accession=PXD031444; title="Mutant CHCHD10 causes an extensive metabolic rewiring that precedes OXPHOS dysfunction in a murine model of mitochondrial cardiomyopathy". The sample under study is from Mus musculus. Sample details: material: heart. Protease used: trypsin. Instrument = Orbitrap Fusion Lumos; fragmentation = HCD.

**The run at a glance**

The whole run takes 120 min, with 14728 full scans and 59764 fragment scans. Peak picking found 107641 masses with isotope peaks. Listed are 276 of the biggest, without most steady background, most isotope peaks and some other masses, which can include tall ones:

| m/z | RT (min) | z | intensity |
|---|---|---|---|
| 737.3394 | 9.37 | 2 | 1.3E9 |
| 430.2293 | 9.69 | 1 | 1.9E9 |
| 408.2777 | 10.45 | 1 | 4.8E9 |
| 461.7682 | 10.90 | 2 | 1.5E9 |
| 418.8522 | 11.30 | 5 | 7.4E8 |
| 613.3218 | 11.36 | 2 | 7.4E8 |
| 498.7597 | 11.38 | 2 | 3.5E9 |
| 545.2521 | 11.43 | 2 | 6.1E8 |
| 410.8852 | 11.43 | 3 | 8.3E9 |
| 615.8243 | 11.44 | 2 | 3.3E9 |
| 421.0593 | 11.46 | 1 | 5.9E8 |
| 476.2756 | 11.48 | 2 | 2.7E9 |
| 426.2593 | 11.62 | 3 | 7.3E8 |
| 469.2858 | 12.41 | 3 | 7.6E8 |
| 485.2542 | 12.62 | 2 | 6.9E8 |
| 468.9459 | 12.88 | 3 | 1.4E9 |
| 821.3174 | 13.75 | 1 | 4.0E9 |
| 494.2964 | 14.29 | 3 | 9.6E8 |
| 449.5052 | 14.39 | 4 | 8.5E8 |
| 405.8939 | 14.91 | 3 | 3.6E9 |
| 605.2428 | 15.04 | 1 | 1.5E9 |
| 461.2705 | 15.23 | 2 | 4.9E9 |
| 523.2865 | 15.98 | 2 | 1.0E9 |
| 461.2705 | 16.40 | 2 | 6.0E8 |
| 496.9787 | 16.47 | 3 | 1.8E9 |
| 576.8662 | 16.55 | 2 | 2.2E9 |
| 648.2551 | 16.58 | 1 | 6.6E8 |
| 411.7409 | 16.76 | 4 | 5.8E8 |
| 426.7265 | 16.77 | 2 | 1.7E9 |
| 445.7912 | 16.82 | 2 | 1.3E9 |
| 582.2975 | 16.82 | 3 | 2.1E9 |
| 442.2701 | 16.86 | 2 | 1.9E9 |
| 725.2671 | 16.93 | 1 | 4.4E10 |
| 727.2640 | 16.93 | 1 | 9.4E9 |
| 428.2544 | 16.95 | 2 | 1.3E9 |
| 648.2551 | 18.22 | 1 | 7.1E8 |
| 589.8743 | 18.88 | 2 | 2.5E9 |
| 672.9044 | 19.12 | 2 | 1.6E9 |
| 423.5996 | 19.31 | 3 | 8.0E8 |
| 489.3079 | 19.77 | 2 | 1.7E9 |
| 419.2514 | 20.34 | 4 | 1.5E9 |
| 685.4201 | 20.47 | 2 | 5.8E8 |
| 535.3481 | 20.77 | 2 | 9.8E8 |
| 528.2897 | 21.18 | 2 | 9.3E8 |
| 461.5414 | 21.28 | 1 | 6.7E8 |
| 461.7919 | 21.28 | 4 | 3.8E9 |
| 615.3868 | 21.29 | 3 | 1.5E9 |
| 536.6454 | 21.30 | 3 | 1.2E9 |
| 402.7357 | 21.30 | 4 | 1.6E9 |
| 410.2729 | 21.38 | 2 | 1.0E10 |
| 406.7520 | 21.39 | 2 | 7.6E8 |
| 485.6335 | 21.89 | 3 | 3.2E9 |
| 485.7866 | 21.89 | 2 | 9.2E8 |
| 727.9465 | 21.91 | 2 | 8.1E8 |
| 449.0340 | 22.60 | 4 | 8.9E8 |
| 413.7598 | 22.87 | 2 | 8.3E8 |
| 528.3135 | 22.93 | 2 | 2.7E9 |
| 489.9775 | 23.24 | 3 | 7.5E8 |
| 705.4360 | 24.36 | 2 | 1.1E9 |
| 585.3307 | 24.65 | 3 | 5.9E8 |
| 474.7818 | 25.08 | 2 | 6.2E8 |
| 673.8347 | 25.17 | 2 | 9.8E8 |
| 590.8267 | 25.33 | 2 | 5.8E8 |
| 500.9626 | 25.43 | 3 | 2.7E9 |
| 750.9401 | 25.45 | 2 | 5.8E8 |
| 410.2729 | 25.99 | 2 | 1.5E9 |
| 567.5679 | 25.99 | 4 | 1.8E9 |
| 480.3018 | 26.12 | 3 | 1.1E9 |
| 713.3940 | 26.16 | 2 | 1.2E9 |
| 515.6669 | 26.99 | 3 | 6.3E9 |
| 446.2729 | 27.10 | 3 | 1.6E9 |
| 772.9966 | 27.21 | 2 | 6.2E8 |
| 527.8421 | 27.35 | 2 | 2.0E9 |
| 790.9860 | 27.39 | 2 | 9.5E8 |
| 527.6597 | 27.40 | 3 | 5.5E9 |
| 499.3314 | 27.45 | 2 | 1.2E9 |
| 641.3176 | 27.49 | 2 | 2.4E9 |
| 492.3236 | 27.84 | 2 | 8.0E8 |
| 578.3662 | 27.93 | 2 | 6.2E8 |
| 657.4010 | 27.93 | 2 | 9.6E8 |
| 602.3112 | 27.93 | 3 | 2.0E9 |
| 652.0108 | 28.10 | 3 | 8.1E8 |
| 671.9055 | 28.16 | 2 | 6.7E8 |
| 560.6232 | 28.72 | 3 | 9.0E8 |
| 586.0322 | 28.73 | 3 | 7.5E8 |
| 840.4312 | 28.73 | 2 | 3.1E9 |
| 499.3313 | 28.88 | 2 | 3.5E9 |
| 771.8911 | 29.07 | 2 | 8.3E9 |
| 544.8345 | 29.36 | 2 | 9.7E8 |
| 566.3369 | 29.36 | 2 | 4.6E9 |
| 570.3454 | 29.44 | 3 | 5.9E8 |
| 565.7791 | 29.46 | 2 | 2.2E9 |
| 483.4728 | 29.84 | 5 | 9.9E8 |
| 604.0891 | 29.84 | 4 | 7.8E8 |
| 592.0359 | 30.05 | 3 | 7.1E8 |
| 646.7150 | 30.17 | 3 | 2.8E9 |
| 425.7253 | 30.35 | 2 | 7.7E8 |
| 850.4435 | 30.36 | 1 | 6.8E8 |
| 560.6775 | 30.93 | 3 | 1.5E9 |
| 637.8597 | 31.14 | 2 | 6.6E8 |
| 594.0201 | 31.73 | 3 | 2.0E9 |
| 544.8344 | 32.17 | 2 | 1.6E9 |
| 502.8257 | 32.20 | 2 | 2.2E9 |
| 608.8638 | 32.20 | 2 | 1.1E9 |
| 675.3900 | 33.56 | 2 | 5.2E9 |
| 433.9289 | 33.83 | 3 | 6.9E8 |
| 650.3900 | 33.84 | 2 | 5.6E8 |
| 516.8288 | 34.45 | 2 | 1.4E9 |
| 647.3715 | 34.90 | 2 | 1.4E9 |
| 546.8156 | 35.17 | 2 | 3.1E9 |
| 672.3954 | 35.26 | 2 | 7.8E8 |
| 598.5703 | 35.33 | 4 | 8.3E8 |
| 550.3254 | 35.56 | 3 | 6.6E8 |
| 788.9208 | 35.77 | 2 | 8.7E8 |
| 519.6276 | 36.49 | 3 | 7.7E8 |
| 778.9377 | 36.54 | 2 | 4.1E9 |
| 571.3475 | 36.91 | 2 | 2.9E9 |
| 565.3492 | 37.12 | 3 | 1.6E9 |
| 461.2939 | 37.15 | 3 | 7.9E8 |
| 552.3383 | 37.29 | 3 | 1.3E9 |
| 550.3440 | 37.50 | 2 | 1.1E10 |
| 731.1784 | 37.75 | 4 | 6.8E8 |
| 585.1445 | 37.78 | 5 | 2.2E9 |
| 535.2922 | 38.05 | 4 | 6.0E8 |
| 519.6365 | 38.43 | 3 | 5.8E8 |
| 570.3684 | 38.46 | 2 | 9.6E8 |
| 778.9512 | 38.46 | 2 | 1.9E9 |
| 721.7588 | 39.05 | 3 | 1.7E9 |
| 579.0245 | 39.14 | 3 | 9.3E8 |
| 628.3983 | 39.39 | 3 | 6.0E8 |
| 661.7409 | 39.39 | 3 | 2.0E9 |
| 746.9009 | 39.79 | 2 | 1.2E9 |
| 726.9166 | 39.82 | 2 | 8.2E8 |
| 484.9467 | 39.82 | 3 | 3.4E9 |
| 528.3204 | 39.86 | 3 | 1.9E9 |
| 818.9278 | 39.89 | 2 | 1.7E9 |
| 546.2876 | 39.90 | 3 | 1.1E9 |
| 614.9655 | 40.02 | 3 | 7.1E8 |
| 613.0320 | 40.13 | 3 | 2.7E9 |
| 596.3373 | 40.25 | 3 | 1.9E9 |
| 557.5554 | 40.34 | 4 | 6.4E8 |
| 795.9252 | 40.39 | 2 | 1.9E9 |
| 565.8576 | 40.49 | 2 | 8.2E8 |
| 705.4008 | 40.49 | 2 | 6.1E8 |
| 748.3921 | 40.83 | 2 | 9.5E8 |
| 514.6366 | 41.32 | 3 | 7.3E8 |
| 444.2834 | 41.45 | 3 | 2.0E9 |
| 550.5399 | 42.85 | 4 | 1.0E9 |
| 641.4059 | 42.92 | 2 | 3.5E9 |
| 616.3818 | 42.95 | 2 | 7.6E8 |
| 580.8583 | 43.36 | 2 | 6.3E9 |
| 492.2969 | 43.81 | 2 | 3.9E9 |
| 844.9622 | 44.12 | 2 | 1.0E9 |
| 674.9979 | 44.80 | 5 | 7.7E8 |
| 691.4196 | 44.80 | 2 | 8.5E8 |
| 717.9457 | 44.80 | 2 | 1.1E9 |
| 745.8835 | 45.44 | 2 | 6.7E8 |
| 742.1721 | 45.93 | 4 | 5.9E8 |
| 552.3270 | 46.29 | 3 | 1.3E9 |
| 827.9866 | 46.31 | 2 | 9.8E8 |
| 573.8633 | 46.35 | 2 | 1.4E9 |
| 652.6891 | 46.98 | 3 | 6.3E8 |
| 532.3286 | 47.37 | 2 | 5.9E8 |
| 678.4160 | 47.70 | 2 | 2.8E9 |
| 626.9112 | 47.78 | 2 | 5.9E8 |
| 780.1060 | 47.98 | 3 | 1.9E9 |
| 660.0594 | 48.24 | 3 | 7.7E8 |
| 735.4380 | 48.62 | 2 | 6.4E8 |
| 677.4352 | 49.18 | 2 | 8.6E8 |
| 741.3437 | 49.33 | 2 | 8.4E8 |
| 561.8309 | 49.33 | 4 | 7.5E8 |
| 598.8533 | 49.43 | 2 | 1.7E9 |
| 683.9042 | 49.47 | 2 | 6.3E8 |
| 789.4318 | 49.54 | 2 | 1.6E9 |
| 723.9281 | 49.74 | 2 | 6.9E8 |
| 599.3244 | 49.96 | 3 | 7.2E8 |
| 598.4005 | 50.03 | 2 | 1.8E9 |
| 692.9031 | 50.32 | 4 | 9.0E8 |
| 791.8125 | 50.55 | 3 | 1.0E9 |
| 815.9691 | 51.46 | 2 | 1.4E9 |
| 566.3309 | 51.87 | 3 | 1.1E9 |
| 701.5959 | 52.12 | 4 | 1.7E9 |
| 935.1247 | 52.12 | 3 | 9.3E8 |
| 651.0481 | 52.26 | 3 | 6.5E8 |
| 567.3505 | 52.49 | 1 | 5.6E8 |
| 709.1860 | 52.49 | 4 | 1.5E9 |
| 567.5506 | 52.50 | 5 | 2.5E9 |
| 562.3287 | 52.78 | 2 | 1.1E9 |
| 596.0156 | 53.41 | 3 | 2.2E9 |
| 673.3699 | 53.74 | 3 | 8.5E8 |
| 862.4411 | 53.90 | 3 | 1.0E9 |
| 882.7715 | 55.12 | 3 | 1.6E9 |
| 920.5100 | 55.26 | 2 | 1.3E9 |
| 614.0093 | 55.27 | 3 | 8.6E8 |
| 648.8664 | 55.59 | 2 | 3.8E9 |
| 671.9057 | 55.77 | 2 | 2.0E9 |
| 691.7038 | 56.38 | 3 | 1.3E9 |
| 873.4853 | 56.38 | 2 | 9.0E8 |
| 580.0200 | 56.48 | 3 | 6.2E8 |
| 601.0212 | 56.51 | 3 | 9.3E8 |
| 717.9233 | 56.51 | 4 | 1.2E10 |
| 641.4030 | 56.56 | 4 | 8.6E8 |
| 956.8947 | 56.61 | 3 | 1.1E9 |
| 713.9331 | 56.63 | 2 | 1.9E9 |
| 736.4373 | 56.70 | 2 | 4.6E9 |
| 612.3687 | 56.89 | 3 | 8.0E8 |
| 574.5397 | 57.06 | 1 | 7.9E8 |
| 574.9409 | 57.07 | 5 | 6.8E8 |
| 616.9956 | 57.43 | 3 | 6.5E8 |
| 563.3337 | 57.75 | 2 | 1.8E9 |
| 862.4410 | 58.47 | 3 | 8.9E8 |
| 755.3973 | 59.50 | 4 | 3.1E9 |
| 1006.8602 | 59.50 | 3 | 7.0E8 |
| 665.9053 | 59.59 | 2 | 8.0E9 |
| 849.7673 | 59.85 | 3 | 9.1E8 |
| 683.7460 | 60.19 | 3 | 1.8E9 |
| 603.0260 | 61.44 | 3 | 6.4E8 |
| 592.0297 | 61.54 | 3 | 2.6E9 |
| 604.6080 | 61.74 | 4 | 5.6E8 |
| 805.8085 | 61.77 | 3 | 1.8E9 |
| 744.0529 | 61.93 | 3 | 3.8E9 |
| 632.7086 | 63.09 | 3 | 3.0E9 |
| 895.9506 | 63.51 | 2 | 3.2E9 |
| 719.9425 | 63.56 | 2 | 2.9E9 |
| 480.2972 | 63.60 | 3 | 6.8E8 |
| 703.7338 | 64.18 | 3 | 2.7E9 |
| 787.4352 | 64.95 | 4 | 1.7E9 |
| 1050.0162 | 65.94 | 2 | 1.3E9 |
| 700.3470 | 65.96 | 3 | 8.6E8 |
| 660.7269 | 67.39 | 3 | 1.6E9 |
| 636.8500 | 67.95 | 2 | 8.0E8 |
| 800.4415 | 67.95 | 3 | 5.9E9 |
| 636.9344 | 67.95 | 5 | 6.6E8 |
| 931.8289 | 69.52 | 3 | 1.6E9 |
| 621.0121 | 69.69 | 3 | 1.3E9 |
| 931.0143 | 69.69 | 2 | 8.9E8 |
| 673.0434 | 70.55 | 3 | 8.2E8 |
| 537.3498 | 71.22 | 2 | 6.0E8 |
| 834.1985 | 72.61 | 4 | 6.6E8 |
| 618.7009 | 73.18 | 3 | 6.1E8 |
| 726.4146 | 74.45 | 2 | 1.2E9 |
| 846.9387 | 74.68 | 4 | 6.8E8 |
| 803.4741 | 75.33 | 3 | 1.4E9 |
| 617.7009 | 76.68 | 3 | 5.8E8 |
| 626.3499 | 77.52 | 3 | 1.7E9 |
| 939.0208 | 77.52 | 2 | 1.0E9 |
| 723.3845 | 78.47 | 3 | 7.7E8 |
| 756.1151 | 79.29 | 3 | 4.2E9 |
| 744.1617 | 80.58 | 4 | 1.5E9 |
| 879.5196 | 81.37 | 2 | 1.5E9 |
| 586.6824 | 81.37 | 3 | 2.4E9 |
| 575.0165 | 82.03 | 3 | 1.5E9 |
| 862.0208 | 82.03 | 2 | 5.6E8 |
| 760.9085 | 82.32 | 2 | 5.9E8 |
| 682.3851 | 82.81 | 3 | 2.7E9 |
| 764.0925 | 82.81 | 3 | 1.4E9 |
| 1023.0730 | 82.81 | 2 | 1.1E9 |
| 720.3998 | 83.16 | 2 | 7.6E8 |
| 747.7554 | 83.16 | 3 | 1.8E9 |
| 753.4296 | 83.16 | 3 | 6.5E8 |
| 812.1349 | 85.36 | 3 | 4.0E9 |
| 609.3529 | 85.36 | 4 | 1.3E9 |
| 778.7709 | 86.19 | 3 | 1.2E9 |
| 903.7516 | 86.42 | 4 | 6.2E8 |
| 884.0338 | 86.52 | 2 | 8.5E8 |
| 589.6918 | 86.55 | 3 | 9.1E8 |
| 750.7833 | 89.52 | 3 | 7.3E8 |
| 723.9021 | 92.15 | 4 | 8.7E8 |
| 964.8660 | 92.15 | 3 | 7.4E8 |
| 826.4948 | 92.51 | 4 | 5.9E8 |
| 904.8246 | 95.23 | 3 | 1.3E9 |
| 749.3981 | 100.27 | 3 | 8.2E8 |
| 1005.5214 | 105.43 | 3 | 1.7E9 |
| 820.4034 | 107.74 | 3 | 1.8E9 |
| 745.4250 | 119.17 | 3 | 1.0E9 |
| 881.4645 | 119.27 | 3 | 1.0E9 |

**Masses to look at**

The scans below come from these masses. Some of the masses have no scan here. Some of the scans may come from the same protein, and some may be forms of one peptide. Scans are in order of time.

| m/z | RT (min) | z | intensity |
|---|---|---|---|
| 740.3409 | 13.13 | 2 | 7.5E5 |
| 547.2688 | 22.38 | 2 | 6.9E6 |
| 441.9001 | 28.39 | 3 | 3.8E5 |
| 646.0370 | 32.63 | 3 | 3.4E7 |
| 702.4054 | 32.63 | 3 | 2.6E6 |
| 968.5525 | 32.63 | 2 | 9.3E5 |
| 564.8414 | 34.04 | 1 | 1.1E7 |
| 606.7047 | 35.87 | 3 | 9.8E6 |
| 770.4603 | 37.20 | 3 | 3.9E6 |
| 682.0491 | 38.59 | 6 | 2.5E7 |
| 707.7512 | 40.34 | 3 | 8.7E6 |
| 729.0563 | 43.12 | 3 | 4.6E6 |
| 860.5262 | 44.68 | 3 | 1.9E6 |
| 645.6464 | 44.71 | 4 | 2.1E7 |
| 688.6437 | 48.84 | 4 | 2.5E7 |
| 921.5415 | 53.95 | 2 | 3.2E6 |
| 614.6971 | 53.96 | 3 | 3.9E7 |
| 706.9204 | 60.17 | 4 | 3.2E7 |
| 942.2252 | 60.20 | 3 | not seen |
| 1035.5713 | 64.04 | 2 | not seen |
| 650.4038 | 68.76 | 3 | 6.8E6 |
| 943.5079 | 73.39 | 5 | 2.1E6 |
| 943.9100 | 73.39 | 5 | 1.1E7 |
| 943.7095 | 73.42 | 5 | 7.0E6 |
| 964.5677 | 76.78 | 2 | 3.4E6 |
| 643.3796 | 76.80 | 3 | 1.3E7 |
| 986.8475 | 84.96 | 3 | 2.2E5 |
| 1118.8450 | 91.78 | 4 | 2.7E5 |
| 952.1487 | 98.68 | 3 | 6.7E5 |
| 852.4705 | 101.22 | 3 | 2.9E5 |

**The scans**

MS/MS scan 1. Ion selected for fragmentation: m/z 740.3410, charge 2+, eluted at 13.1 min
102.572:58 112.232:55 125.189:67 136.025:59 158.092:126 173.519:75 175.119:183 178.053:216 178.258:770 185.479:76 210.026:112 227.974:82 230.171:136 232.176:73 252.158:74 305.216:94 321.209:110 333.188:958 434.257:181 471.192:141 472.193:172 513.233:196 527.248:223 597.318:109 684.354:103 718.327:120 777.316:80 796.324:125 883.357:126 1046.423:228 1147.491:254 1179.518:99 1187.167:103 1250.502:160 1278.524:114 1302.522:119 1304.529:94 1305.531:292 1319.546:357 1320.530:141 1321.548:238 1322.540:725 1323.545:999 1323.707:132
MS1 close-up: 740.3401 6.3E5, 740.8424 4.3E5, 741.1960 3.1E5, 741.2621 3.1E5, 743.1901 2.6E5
Suggested sequence: (tmtpro)-EYSSC(cam)TDTGR (99%)
Protein: 72 kDa type IV collagenase (Mmp2, P33434)
Peak identities:
y1+	175.119
y3+	333.188
y7+	796.324
y8+	883.357
y9+	1046.423
b1+	434.257
b2+	597.318
b3+	684.354
b7+	1147.491
y1-NH3+	158.092
intact tag	305.216

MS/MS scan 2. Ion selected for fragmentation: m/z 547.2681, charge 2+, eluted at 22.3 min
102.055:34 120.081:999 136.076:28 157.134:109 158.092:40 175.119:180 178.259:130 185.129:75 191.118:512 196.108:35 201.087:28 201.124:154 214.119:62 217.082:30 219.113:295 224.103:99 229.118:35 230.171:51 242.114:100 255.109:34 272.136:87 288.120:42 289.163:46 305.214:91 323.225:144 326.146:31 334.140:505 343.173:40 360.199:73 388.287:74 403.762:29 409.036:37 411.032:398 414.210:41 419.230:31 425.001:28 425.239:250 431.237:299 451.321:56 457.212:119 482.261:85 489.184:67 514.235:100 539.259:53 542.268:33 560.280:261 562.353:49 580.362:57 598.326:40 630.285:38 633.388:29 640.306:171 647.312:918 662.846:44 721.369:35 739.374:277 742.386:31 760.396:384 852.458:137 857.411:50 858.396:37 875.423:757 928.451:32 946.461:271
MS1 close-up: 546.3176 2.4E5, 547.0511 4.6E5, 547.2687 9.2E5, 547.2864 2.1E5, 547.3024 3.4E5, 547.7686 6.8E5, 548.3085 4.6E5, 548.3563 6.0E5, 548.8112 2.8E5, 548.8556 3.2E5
Suggested sequence: unassigned

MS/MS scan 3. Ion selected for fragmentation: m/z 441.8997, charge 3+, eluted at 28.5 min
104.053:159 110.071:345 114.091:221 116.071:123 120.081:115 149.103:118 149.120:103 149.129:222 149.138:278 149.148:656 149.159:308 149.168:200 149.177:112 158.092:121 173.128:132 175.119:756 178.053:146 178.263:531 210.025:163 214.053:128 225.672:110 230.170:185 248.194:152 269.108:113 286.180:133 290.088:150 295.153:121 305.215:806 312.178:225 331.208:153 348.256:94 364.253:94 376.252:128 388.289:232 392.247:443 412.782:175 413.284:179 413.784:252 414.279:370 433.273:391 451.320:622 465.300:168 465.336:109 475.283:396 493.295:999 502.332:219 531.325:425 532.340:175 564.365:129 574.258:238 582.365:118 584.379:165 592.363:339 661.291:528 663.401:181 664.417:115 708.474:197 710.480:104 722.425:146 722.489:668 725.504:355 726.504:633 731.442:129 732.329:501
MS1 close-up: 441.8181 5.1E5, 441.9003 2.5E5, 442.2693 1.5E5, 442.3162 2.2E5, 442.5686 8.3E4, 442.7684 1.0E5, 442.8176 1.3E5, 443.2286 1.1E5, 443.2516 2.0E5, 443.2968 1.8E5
Suggested sequence: (tmtpro)-STVASMMHR (99%)
Protein: Calcium/calmodulin-dependent protein kinase type II subunit delta (Camk2d, Q6PHZ2) (or a close relative)
Peak identities:
y1+	175.119
y2+	312.178
y4+	574.258
y5+	661.291
y6+	732.329
b1+	392.247
b2+	493.295
b3+	592.363
b4+	663.401
y1-NH3+	158.092
y2-NH3+	295.153
b2-H2O+	475.283
a1+	364.253
a2+	465.300
a3+	564.365
imm. M	104.053
imm. H	110.071
intact tag	305.215

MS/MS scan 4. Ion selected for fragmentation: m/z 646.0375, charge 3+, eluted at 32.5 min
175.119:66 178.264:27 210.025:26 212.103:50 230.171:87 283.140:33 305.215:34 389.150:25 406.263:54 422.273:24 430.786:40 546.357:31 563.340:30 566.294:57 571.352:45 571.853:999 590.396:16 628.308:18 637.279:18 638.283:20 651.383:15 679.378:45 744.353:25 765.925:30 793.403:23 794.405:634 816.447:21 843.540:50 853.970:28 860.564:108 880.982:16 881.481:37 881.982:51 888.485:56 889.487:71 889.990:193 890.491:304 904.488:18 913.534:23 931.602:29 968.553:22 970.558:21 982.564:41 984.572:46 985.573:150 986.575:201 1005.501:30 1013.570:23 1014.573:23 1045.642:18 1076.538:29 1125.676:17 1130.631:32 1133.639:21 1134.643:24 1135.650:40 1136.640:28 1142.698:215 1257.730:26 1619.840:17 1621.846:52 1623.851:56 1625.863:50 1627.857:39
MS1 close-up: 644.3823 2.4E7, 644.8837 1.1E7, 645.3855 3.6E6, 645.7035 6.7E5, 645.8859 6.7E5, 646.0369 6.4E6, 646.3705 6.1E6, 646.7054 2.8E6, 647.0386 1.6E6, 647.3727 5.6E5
Suggested sequence: (tmtpro)-TC(cam)LDPNAPGVK(tmtpro)R (99%)
Protein: Chemokine subfamily B Cys-X-Cys (Ppbp, Q9EQI5)
Peak identities:
y1+	175.119
y5+	860.564
y5++	430.786
y6+	931.602
y7+	1045.642
y8+	1142.698
y8++	571.853
y9+	1257.730
y11++	765.925
b1+	406.263
b2+	566.294
b3+	679.378
b4+	794.405
b6+	1005.501
b7+	1076.538
y2-NH3+	590.396
y5-NH3+	843.540
y5-NH3++	422.273
y8-NH3+	1125.676
y8-NH3++	563.340
a3+	651.383
precursor++	968.553
internal-PN	212.103
internal-PNA	283.140
internal-C(cam)LD	389.150
intact tag	305.215

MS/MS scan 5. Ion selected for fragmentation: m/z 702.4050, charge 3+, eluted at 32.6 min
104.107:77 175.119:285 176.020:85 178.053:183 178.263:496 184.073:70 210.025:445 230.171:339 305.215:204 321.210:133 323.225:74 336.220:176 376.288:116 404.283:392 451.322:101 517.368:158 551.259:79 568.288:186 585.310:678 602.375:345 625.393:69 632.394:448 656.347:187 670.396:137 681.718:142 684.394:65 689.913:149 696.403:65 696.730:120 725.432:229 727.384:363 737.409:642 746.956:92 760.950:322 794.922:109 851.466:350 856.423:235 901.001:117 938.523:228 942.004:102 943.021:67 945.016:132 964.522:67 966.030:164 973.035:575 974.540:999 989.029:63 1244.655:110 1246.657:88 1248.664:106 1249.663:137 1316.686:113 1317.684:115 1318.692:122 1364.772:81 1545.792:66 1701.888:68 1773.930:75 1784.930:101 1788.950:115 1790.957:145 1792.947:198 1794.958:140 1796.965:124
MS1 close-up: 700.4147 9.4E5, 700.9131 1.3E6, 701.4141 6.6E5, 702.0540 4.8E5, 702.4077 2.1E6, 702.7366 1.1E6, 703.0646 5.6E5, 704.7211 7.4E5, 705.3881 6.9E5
Suggested sequence: (tmtpro)-VLDANK(tmtpro)EAAPGQQR (99%)
Protein: Cytosolic iron-sulfur assembly component 3 (Ciao3, Q7TMW6)
Peak identities:
y1+	175.119
y5+	585.310
y6+	656.347
y7+	727.384
y8+	856.423
y11++	737.409
y12++	794.922
y13++	851.466
b1+	404.283
b2+	517.368
b3+	632.394
b6++	625.393
b7++	689.913
b8++	725.432
b9++	760.950
y5-NH3+	568.288
a1+	376.288
precursor-H2O+++	696.403
precursor-NH3+++	696.730
intact tag	305.215

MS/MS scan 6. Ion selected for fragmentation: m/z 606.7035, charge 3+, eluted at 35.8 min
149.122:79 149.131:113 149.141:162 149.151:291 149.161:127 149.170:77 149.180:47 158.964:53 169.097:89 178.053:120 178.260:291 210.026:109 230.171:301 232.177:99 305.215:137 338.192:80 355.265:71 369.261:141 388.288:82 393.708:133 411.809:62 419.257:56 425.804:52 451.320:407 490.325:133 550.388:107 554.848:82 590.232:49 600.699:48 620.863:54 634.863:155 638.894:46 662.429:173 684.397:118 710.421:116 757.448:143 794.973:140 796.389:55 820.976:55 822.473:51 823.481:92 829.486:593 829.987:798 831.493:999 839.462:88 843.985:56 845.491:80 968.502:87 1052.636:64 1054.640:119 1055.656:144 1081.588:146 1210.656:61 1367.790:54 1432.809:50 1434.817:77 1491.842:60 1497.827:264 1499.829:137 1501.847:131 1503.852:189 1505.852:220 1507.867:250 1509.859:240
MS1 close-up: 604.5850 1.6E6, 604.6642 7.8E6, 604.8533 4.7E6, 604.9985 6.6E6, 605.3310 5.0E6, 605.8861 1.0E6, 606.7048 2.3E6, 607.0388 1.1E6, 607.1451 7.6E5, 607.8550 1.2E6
Suggested sequence: (tmtpro)-K(tmtpro)IEEC(cam)VK(tmtpro) (99%)
Protein: Large ribosomal subunit protein mL66 (Mrps18a, Q99N85)
Peak identities:
y1+	451.320
y2+	550.388
y3+	710.421
y4+	839.462
y5+	968.502
y6+	1081.588
b1++	369.261
b2++	425.804
b3++	490.325
b4++	554.848
b5++	634.863
b6+	1367.790
b6++	684.397
precursor-H2O+++	600.699
intact tag	305.215

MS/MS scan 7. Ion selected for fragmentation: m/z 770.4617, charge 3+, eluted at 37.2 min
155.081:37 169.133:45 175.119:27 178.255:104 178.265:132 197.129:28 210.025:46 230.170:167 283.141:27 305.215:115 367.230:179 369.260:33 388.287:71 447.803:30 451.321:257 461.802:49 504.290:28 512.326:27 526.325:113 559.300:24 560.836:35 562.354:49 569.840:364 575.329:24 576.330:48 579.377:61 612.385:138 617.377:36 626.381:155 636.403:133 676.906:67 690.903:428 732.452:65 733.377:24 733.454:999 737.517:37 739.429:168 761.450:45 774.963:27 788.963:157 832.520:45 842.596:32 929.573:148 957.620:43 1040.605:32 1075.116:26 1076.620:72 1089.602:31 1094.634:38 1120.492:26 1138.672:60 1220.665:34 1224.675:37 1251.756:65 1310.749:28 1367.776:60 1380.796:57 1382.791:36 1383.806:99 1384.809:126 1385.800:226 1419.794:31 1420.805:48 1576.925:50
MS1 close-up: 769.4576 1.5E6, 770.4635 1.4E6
Suggested sequence: (tmtpro)-K(tmtpro)GQESIEPVPGQK(tmtpro) (99%)
Protein: Translation initiation factor eIF2B subunit gamma (Eif2b3, B1AUN2)
Peak identities:
y1+	451.321
y2+	579.377
y3+	636.403
y4+	733.454
y4++	367.230
y5+	832.520
y6+	929.573
b1+	737.517
b1++	369.260
b3++	461.802
b4++	526.325
b5+	1138.672
b5++	569.840
b6+	1251.756
b6++	626.381
b7+	1380.796
b7++	690.903
b8++	739.429
b9+	1576.925
b9++	788.963
y2-NH3+	562.354
y7-H2O+	1040.605
b5-H2O++	560.836
b6-H2O++	617.377
internal-PG	155.081
internal-PV-CO	169.133
internal-PV	197.129
internal-PGQ	283.141
intact tag	305.215

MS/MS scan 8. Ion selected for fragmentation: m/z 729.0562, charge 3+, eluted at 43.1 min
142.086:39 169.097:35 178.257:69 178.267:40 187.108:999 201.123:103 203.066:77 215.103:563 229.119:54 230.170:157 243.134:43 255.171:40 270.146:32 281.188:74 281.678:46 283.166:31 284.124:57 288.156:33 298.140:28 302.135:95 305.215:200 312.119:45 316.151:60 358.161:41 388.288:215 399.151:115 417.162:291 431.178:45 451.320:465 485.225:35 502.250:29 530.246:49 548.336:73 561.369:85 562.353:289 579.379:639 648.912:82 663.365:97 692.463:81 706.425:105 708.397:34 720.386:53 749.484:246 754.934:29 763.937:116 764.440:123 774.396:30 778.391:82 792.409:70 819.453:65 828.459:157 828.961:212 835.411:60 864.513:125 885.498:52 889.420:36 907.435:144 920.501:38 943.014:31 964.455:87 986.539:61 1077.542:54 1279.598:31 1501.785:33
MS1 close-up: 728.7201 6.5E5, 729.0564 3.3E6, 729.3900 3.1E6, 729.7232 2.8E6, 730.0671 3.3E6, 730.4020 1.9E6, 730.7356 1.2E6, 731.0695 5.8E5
Suggested sequence: DVSDIEDDK(tmtpro)DGIQK(tmtpro) (99%)
Protein: Hexokinase-2 (Hk2, O08528)
Peak identities:
y1+	451.320
y2+	579.379
y3+	692.463
y4+	749.484
y5+	864.513
y6++	648.912
y7++	706.425
y8++	763.937
y9++	828.459
b2+	215.103
b3+	302.135
b4+	417.162
b5+	530.246
y2-H2O+	561.369
y2-NH3+	562.353
y2-NH3++	281.678
y8-H2O++	754.934
y9-H2O++	819.453
b3-H2O+	284.124
b4-H2O+	399.151
a2+	187.108
a5+	502.250
internal-DI-CO	201.123
internal-SD	203.066
internal-DI	229.119
internal-IE	243.134
internal-SDI-H2O	298.140
internal-SDI	316.151
internal-DIE	358.161
internal-DK(tmtpro)	548.336
internal-DDK(tmtpro)	663.365
internal-DK(tmtpro)DG	720.386
internal-DDK(tmtpro)D	778.391
internal-EDDK(tmtpro)	792.409
intact tag	305.215
y8++ isotope	764.440
y9++ isotope	828.961

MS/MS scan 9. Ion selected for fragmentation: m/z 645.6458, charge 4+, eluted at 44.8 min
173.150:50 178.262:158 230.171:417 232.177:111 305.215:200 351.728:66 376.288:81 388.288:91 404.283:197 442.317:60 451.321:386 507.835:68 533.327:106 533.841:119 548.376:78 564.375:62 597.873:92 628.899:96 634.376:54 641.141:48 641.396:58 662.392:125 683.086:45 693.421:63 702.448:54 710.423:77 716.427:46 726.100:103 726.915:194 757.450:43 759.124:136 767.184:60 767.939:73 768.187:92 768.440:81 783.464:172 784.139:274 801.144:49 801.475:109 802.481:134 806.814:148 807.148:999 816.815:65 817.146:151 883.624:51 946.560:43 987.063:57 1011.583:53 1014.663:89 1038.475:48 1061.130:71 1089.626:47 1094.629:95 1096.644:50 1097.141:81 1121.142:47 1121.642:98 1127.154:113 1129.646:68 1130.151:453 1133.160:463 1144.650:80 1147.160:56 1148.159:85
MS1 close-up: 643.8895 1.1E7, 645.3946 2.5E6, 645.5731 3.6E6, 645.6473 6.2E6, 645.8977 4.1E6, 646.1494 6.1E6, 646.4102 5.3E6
Suggested sequence: (tmtpro)-VETK(tmtpro)QEEIMK(tmtpro)K(tmtpro) (99%)
Protein: Caveolae-associated protein 4 (Cavin4, A2AMM0)
Peak identities:
y1+	451.321
y2+	883.624
y2++	442.317
y3+	1014.663
y3++	507.835
y4++	564.375
y5++	628.899
y6++	693.421
y7++	757.450
y9+++	683.086
y10+++	726.100
b1+	404.283
b2+	533.327
b3+	634.376
b4++	533.841
b5++	597.873
b6++	662.392
b7++	726.915
b8++	783.464
b10+++	710.423
a1+	376.288
precursor-H2O++++	641.141
intact tag	305.215
precursor-H2O++++ isotope	641.396

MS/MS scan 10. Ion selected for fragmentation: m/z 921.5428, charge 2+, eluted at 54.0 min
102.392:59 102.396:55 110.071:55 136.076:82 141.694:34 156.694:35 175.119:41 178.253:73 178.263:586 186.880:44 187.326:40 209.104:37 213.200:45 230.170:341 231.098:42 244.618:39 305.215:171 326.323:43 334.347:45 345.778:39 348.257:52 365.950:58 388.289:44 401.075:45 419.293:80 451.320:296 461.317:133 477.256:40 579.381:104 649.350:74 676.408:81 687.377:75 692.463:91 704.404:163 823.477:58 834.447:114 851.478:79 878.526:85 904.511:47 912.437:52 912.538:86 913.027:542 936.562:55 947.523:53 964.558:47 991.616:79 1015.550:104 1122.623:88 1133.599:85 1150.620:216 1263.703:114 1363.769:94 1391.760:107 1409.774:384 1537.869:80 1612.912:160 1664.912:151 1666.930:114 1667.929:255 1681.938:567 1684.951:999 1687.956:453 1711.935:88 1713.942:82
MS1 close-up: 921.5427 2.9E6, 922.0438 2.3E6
Suggested sequence: (tmtpro)-RNEFLGELQK(tmtpro) (99%)
Protein: Septin-11 (Septin11, Q8C1B7) (or a close relative)
Peak identities:
y1+	451.320
y2+	579.381
y3+	692.463
y5+	878.526
y6+	991.616
b1+	461.317
b3+	704.404
b4+	851.478
b5+	964.558
b7+	1150.620
b8+	1263.703
b9+	1391.760
y9-H2O+	1363.769
b3-NH3+	687.377
b4-NH3+	834.447
b5-NH3+	947.523
b7-NH3+	1133.599
a3+	676.408
a4+	823.477
a5+	936.562
a7+	1122.623
precursor-H2O++	912.538
precursor-NH3++	913.027
intact tag	305.215

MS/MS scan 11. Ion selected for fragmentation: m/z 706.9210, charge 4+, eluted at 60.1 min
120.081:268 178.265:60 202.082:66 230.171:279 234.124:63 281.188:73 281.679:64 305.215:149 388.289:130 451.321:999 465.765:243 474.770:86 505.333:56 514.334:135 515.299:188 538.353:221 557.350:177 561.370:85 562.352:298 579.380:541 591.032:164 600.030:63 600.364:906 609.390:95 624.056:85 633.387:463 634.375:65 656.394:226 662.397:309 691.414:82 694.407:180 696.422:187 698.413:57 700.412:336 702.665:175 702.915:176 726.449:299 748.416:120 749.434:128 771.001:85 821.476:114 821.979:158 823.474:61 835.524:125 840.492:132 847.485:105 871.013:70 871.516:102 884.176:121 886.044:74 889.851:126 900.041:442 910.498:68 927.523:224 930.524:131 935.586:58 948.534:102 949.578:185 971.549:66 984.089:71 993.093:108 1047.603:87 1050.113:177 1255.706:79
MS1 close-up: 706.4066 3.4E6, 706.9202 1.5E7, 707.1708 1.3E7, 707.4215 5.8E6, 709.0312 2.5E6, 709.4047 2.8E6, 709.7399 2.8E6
Suggested sequence: (tmtpro)-K(tmtpro)K(tmtpro)ELEEEVSNFQK(tmtpro) (99%)
Protein: Septin-11 (Septin11, Q8C1B7)
Peak identities:
y1+	451.321
y2+	579.380
y3+	726.449
y4+	840.492
y5+	927.523
b5++	771.001
b5+++	514.334
b6++	835.524
b6+++	557.350
b7++	900.041
b7+++	600.364
b8++	949.578
b8+++	633.387
b9++	993.093
b9+++	662.397
b10++	1050.113
b10+++	700.412
b11+++	749.434
y2-H2O+	561.370
y2-NH3+	562.352
y2-NH3++	281.679
y5-NH3+	910.498
b9-H2O++	984.089
precursor-NH3++++	702.665
internal-SN	202.082
imm. F	120.081
intact tag	305.215
precursor-NH3++++ isotope	702.915

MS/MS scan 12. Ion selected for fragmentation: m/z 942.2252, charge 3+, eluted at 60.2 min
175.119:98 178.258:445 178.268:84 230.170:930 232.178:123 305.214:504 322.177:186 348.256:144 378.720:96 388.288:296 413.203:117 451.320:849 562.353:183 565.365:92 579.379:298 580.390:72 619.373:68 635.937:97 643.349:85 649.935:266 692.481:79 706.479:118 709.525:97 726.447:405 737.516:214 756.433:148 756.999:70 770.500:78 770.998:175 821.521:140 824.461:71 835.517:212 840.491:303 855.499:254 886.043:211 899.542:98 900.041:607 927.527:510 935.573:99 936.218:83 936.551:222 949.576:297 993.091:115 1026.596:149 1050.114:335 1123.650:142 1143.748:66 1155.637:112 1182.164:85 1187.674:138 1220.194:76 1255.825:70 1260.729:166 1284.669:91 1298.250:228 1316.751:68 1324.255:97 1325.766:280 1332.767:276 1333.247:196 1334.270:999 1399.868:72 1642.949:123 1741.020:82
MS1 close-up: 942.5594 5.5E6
The same neutral mass as scan 11, in a different charge state and at about the same time. The peaks in common include scan 11's b8++, b9++, b10++, y1+, y2+, y3+, y4+ and y5+.
Suggested sequence: (tmtpro)-K(tmtpro)K(tmtpro)ELEEEVSNFQK(tmtpro) (99%)
Protein: Septin-11 (Septin11, Q8C1B7)
Peak identities:
y1+	451.320
y2+	579.379
y3+	726.447
y4+	840.491
y5+	927.527
y6+	1026.596
y7+	1155.637
y8+	1284.669
b1+	737.516
b3++	649.935
b4++	706.479
b5++	770.998
b6++	835.517
b7++	900.041
b8++	949.576
b9++	993.091
b10++	1050.114
b11++	1123.650
b12++	1187.674
y2-NH3+	562.353
a1+	709.525
precursor-H2O+++	936.218
precursor-NH3+++	936.551
intact tag	305.214

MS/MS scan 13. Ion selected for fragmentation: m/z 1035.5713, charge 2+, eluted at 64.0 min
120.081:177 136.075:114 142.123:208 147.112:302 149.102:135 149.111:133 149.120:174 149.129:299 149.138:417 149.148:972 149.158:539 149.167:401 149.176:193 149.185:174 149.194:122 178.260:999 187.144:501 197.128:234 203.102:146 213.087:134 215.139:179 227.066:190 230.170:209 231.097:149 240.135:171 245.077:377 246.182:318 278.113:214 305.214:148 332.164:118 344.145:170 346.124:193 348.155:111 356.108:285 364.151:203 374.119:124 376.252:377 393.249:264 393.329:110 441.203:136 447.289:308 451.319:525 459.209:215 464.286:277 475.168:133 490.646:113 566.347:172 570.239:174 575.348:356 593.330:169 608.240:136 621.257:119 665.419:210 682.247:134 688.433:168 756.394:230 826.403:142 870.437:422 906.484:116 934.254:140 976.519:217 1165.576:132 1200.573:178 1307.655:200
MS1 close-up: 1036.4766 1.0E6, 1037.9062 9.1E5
Suggested sequence: (tmtpro)-AAQLC(cam)GAGMAAVVDK(tmtpro) (99%)
Protein: Hexokinase-2 (Hk2, O08528)
Peak identities:
y1+	451.319
y2+	566.347
y3+	665.419
b1+	376.252
b2+	447.289
b3+	575.348
b4+	688.433
b7+	976.519
intact tag	305.214

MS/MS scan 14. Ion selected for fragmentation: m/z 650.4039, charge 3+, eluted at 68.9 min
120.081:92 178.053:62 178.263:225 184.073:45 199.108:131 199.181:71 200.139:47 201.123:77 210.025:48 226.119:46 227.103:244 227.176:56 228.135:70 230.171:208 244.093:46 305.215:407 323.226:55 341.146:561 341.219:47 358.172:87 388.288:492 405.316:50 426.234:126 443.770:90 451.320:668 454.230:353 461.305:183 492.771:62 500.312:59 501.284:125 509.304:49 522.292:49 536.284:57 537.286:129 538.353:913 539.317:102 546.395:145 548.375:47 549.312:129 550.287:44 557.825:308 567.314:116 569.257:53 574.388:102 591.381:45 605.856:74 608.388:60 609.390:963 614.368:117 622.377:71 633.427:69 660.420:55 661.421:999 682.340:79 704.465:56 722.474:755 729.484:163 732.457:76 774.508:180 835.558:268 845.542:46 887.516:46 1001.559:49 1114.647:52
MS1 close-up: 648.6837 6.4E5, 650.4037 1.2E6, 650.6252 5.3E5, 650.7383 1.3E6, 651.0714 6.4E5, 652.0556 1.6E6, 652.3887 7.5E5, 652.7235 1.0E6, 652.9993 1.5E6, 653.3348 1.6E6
Suggested sequence: DLK(tmtpro)PENLLLASK(tmtpro) (99%)
Protein: Calcium/calmodulin-dependent protein kinase type II subunit delta (Camk2d, Q6PHZ2) (or a close relative)
Peak identities:
y1+	451.320
y2+	538.353
y3+	609.390
y4+	722.474
y5+	835.558
b3+	661.421
b5+	887.516
b6+	1001.559
b6++	501.284
b7+	1114.647
b7++	557.825
b8++	614.368
y3-H2O+	591.381
y4-H2O+	704.465
b6-NH3++	492.771
b7-NH3++	549.312
b8-NH3++	605.856
a2+	201.123
a3+	633.427
internal-PE-CO	199.108
internal-LL-CO	199.181
internal-NL-CO	200.139
internal-PE	227.103
internal-LL	227.176
internal-NL	228.135
internal-EN	244.093
internal-PEN	341.146
internal-NLL	341.219
internal-PENL	454.230
internal-LK(tmtpro)	546.395
internal-PENLL	567.314
intact tag	305.215

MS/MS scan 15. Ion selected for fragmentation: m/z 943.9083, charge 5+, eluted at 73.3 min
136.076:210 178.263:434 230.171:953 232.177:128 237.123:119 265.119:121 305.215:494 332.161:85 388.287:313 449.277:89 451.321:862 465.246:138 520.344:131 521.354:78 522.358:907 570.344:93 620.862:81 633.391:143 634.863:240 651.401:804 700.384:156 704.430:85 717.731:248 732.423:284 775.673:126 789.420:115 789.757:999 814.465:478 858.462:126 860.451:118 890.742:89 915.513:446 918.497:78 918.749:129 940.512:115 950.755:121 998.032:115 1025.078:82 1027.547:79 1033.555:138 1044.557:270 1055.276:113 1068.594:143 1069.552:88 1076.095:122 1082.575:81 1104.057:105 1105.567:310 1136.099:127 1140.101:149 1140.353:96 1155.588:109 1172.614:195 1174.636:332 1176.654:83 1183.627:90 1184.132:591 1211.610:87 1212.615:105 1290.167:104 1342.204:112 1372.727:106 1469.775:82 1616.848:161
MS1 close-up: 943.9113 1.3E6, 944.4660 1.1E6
Suggested sequence: (tmtpro)-C(cam)K(tmtpro)LEEMGFK(tmtpro)DTDPDSK(tmtpro)PFSLQETYEAK(tmtpro) at M+1 (99%)
Protein: Septin-11 (Septin11, Q8C1B7) (or a close relative)
Peak identities:
y1+	451.321
y2+	522.358
y3+	651.401
y4+	814.465
y5+	915.513
y6+	1044.557
y7+	1172.614
y9+	1372.727
y11+	1616.848
y12++	1025.078
y13++	1068.594
y15++	1174.636
b1+	465.246
b2++	449.277
b4++	570.344
b5++	634.863
b6++	700.384
b10++	1076.095
b10+++	717.731
b12++	1184.132
b12+++	789.757
b14++	1290.167
b14+++	860.451
b16+++	1033.555
y3-H2O+	633.391
y7-NH3+	1155.588
internal-TY-CO	237.123
internal-TY	265.119
internal-PFS	332.161
internal-SK(tmtpro)	520.344
internal-PDSK(tmtpro)	732.423
imm. Y	136.076
intact tag	305.215

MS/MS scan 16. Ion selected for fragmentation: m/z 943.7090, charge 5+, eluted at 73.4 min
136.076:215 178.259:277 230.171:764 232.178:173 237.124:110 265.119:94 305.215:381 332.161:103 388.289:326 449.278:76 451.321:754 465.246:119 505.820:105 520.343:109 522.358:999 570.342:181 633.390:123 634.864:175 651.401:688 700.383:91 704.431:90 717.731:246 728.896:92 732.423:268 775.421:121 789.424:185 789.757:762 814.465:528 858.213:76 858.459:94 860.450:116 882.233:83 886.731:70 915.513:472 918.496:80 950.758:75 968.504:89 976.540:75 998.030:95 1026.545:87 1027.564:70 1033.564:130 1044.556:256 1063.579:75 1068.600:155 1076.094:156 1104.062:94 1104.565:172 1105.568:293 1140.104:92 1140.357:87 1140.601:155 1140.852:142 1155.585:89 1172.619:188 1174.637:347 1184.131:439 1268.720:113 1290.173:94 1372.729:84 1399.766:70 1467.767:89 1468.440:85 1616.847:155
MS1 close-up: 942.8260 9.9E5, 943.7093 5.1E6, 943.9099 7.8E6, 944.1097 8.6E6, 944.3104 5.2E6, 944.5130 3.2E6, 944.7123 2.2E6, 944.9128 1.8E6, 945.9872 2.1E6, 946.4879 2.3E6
Suggested sequence: (tmtpro)-C(cam)K(tmtpro)LEEMGFK(tmtpro)DTDPDSK(tmtpro)PFSLQETYEAK(tmtpro) (99%)
Protein: Septin-11 (Septin11, Q8C1B7) (or a close relative)
Peak identities:
y1+	451.321
y2+	522.358
y3+	651.401
y4+	814.465
y5+	915.513
y6+	1044.556
y7+	1172.619
y9+	1372.729
y11+	1616.847
y13++	1068.600
y15++	1174.637
b1+	465.246
b2++	449.278
b3++	505.820
b4++	570.342
b5+	1268.720
b5++	634.864
b6+	1399.766
b6++	700.383
b7++	728.896
b10++	1076.094
b10+++	717.731
b12++	1184.131
b12+++	789.757
b14++	1290.173
b14+++	860.450
b16+++	1033.564
y3-H2O+	633.390
y6-H2O+	1026.545
y7-NH3+	1155.585
internal-TY-CO	237.124
internal-TY	265.119
internal-PFS	332.161
internal-SK(tmtpro)	520.343
internal-PDSK(tmtpro)	732.423
internal-PDSK(tmtpro)PF	976.540
imm. Y	136.076
intact tag	305.215

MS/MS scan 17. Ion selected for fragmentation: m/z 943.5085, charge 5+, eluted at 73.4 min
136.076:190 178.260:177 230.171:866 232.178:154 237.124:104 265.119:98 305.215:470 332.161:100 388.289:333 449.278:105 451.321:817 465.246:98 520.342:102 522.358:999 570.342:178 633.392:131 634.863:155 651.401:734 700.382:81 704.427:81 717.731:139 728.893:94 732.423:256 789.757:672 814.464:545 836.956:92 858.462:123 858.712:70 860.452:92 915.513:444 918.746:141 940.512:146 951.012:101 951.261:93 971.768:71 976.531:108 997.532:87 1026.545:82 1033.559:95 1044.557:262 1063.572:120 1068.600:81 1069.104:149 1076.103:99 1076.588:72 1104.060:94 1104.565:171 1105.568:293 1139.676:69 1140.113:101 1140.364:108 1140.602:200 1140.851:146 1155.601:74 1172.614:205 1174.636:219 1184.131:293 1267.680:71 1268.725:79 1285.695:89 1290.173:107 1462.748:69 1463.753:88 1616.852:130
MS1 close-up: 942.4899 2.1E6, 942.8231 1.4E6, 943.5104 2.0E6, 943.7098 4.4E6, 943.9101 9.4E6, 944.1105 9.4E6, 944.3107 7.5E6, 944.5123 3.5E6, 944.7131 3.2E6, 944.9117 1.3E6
Suggested sequence: unidentified

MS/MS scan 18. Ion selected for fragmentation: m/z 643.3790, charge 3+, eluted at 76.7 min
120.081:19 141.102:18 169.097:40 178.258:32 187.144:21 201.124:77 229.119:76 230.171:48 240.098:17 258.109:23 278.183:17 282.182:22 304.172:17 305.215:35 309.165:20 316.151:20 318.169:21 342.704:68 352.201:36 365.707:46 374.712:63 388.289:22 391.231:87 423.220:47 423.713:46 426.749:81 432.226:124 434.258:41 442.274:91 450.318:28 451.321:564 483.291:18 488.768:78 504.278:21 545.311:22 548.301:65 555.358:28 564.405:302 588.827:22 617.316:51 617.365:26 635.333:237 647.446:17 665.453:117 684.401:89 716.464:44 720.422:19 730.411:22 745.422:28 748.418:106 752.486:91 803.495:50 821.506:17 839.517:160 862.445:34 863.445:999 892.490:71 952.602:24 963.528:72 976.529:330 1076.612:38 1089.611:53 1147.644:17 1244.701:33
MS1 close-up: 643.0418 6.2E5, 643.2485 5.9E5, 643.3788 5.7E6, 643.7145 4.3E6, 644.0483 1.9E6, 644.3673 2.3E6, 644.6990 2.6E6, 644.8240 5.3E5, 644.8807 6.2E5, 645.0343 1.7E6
Suggested sequence: (tmtpro)-ENSIDILSSTIK(tmtpro) (99%)
Protein: CXXC motif containing zinc binding protein (Czib, Q8BHG2)
Peak identities:
y1+	451.321
y2+	564.405
y3+	665.453
y4+	752.486
y5+	839.517
y6+	952.602
b1+	434.258
b2+	548.301
b3+	635.333
b4+	748.418
b5+	863.445
b6+	976.529
b7+	1089.611
y3-H2O+	647.446
y5-H2O+	821.506
b3-H2O+	617.316
b4-H2O+	730.411
a4+	720.422
internal-SI	201.124
internal-ID	229.119
internal-SID	316.151
intact tag	305.215

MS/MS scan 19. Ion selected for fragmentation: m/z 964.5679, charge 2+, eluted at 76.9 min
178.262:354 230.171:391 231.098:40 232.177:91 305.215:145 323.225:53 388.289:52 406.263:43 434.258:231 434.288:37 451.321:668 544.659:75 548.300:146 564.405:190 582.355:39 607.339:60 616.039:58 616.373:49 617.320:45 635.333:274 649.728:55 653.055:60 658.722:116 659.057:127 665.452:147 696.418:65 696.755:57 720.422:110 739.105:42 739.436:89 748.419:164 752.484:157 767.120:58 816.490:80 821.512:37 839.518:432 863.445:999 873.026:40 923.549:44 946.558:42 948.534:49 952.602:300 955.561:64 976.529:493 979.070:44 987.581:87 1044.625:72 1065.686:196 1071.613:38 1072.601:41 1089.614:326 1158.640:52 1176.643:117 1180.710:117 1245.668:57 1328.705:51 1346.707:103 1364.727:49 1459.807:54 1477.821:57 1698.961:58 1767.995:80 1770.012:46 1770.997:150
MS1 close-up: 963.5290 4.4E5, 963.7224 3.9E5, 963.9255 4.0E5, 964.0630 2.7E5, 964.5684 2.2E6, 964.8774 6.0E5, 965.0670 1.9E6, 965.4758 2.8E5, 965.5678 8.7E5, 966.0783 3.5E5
The same neutral mass as scan 18, at another charge and at about the same time. The peaks in common include scan 18's b6+, b7+, y1+, y2+, y3+, y4+, y5+ and y6+.
Suggested sequence: (tmtpro)-ENSIDILSSTIK(tmtpro) (99%)
Protein: CXXC motif containing zinc binding protein (Czib, Q8BHG2)
Peak identities:
y1+	451.321
y2+	564.405
y3+	665.452
y4+	752.484
y5+	839.518
y6+	952.602
y7+	1065.686
y8+	1180.710
b1+	434.258
b2+	548.300
b3+	635.333
b4+	748.419
b5+	863.445
b6+	976.529
b7+	1089.614
b8+	1176.643
b10+	1364.727
b11+	1477.821
y5-H2O+	821.512
b3-H2O+	617.320
b7-H2O+	1071.613
b8-H2O+	1158.640
b9-H2O+	1245.668
b10-H2O+	1346.707
b11-H2O+	1459.807
a1+	406.263
a3+	607.339
a4+	720.422
a6+	948.534
precursor-H2O++	955.561
intact tag	305.215

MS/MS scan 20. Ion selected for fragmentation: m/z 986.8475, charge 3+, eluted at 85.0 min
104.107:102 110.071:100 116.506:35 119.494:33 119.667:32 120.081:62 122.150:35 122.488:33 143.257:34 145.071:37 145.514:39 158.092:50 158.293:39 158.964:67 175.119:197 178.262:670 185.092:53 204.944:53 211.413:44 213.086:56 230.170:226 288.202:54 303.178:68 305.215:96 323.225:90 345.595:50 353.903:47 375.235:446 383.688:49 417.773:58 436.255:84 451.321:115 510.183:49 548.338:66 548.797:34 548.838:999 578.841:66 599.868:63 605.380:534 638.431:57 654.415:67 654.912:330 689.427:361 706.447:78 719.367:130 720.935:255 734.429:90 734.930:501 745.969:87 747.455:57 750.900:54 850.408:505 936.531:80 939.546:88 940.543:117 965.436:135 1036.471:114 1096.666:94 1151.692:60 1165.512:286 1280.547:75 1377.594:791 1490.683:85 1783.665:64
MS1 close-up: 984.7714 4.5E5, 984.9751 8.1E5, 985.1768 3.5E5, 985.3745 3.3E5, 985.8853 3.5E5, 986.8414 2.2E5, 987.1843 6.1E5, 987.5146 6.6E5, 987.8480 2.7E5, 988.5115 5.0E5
Suggested sequence: (tmtpro)-MK(tmtpro)LDIVC(cam)IPDEADMGTADSLR (99%)
Protein: Translation initiation factor eIF2B subunit gamma (Eif2b3, B1AUN2)
Peak identities:
y1+	175.119
y2+	288.202
y3+	375.235
y7+	719.367
y8+	850.408
y9+	965.436
y10+	1036.471
y11+	1165.512
y12+	1280.547
y13+	1377.594
y14+	1490.683
b1+	436.255
b4+	1096.666
b4++	548.838
b5++	605.380
b6++	654.912
b7++	734.930
y1-NH3+	158.092
internal-PD-CO	185.092
internal-PD	213.086
intact tag	305.215

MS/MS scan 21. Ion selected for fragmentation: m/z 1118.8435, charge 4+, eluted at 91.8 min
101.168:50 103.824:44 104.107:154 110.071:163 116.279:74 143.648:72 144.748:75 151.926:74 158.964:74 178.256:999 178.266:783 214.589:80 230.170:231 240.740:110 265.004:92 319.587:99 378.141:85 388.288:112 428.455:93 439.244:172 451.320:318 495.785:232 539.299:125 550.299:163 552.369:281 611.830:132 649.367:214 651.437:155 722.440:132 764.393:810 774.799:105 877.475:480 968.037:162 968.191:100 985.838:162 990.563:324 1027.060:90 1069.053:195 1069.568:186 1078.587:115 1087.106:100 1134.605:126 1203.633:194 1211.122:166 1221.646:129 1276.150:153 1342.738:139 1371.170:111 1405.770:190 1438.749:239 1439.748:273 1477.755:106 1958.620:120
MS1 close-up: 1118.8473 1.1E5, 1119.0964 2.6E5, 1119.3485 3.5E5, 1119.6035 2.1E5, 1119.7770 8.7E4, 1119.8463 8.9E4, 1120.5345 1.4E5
Suggested sequence: (tmtpro)-GMGVDIISGSLALGPIHEFHSDEFSETEK(tmtpro)EVTK(tmtpro) (90%)
Protein: Caveolae-associated protein 4 (Cavin4, A2AMM0)
Peak identities:
y1+	451.320
y2+	552.369
y3+	651.437
y11++	968.037
y13++	1069.053
y15++	1211.122
y20++	1477.755
b3+	550.299
b4+	649.367
b5+	764.393
b6+	877.475
b7+	990.563
b9+	1134.605
b10+	1221.646
b12+	1405.770
b10-H2O+	1203.633
imm. H	110.071

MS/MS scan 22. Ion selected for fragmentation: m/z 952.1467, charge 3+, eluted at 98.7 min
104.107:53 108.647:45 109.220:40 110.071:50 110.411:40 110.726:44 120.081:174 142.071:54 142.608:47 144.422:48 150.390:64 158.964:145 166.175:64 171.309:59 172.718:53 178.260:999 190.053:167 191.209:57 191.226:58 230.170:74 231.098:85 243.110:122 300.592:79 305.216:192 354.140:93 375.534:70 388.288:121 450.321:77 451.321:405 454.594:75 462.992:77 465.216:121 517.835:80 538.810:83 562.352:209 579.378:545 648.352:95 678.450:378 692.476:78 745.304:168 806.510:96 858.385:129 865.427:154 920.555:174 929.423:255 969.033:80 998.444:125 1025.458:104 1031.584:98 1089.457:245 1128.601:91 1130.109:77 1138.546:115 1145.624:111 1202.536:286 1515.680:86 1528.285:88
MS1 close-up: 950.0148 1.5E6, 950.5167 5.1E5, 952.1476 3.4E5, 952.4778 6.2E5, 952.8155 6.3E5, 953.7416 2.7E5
Suggested sequence: (ac)-M(ox)IASHM(ox)IAC(cam)LFTELNQNQVQK(tmtpro) (99%)
Protein: Hexokinase-2 (Hk2, O08528)
Peak identities:
y1+	451.321
y2+	579.378
y3+	678.450
y4+	806.510
y5+	920.555
b1+	190.053
b6+	745.304
b7+	858.385
b8+	929.423
b8++	465.216
b9+	1089.457
b10+	1202.536
b19++	1138.546
y2-NH3+	562.352
y6-NH3+	1031.584
y7-NH3+	1145.624
b8-CH4SO+	865.427
b9-CH4SO+	1025.458
internal-TE	231.098
internal-NQ	243.110
imm. H	110.071
imm. F	120.081
intact tag	305.216

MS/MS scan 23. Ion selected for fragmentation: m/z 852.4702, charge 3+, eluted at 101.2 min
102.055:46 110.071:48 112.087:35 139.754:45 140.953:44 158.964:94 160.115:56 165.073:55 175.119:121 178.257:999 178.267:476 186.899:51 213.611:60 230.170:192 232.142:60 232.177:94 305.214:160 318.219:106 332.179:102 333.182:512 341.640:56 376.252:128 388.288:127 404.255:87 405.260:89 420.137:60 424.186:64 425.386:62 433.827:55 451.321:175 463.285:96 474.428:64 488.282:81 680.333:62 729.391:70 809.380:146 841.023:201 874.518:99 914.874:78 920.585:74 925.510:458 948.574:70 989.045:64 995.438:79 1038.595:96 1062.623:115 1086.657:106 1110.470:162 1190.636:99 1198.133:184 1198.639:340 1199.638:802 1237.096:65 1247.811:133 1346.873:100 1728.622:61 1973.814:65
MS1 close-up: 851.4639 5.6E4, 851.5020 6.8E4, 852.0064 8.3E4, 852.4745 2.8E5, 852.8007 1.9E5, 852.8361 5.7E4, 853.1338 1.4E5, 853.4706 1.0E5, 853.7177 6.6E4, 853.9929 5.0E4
Suggested sequence: (tmtpro)-ASGC(cam)EGEDVVTLLK(tmtpro)EAIR (90%)
Protein: Hexokinase-2 (Hk2, O08528)
Peak identities:
y1+	175.119
y4+	488.282
y5+	920.585
y8+	1247.811
y9+	1346.873
b1+	376.252
b2+	463.285
b4+	680.333
b5+	809.380
b7+	995.438
b8+	1110.470
imm. E	102.055
imm. R-NH3	112.087
intact tag	305.214

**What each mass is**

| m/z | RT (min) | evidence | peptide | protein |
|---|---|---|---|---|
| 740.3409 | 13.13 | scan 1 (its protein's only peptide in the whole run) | (tmtpro)-EYSSC(cam)TDTGR | Mmp2 (rests on one peptide) |
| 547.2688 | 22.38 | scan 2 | unknown | - |
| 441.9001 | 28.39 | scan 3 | (tmtpro)-STVASMMHR | Camk2d (or a close relative) |
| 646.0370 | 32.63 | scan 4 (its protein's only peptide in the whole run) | (tmtpro)-TC(cam)LDPNAPGVK(tmtpro)R | Ppbp (rests on one peptide) |
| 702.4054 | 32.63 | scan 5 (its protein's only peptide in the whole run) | (tmtpro)-VLDANK(tmtpro)EAAPGQQR | Ciao3 (rests on one peptide) |
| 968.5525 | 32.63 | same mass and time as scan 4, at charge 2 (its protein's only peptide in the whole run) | (tmtpro)-TC(cam)LDPNAPGVK(tmtpro)R | Ppbp (rests on one peptide) |
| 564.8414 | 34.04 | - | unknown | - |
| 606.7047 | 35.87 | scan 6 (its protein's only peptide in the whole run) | (tmtpro)-K(tmtpro)IEEC(cam)VK(tmtpro) | Mrps18a (rests on one peptide) |
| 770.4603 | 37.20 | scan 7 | (tmtpro)-K(tmtpro)GQESIEPVPGQK(tmtpro) | Eif2b3 |
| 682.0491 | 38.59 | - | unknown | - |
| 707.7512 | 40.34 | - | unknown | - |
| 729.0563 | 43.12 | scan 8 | DVSDIEDDK(tmtpro)DGIQK(tmtpro) | Hk2 |
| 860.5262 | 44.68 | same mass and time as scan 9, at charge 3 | (tmtpro)-VETK(tmtpro)QEEIMK(tmtpro)K(tmtpro) | Cavin4 |
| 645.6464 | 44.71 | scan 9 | (tmtpro)-VETK(tmtpro)QEEIMK(tmtpro)K(tmtpro) | Cavin4 |
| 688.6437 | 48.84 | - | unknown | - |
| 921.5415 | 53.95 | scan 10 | (tmtpro)-RNEFLGELQK(tmtpro) | Septin11 (or a close relative) |
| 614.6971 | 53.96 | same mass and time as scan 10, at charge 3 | (tmtpro)-RNEFLGELQK(tmtpro) | Septin11 (or a close relative) |
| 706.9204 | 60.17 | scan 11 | (tmtpro)-K(tmtpro)K(tmtpro)ELEEEVSNFQK(tmtpro) | Septin11 |
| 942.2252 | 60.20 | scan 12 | (tmtpro)-K(tmtpro)K(tmtpro)ELEEEVSNFQK(tmtpro) | Septin11 |
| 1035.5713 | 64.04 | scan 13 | (tmtpro)-AAQLC(cam)GAGMAAVVDK(tmtpro) | Hk2 |
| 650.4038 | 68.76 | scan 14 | DLK(tmtpro)PENLLLASK(tmtpro) | Camk2d (or a close relative) |
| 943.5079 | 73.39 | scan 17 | unknown | - |
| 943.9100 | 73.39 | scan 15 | (tmtpro)-C(cam)K(tmtpro)LEEMGFK(tmtpro)DTDPDSK(tmtpro)PFSLQETYEAK(tmtpro) at M+1 | Septin11 (or a close relative) |
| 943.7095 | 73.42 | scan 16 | (tmtpro)-C(cam)K(tmtpro)LEEMGFK(tmtpro)DTDPDSK(tmtpro)PFSLQETYEAK(tmtpro) | Septin11 (or a close relative) |
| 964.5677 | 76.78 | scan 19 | (tmtpro)-ENSIDILSSTIK(tmtpro) | Czib |
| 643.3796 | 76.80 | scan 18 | (tmtpro)-ENSIDILSSTIK(tmtpro) | Czib |
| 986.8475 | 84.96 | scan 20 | (tmtpro)-MK(tmtpro)LDIVC(cam)IPDEADMGTADSLR | Eif2b3 |
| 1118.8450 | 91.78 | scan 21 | (tmtpro)-GMGVDIISGSLALGPIHEFHSDEFSETEK(tmtpro)EVTK(tmtpro) | Cavin4 |
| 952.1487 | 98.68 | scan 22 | (ac)-M(ox)IASHM(ox)IAC(cam)LFTELNQNQVQK(tmtpro) | Hk2 |
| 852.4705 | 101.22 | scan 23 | (tmtpro)-ASGC(cam)EGEDVVTLLK(tmtpro)EAIR | Hk2 |

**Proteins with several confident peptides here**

- Scans 3 and 14: 2 peptides of Calcium/calmodulin-dependent protein kinase type II subunit delta (Camk2d, Q6PHZ2). These scans cover residues 136-147 and 276-284 of its 499 residues. Each could also come from a close relative.
- Scans 7 and 20: 2 peptides of Translation initiation factor eIF2B subunit gamma (Eif2b3, B1AUN2). These scans cover residues 71-91 and 134-146 of its 452 residues.
- Scans 8, 13, 22 and 23: 4 peptides of Hexokinase-2 (Hk2, O08528). These scans cover residues 1-21, 338-351, 625-642 and 830-844 of its 917 residues.
- Scans 9 and 21: 2 peptides of Caveolae-associated protein 4 (Cavin4, A2AMM0). These scans cover residues 117-127 and 289-321 of its 362 residues.
- Scans 10, 11, 12, 15 and 16: 3 peptides of Septin-11 (Septin11, Q8C1B7). These scans cover residues 300-336 and 385-397 of its 431 residues. 2 of the peptides could also come from a close relative.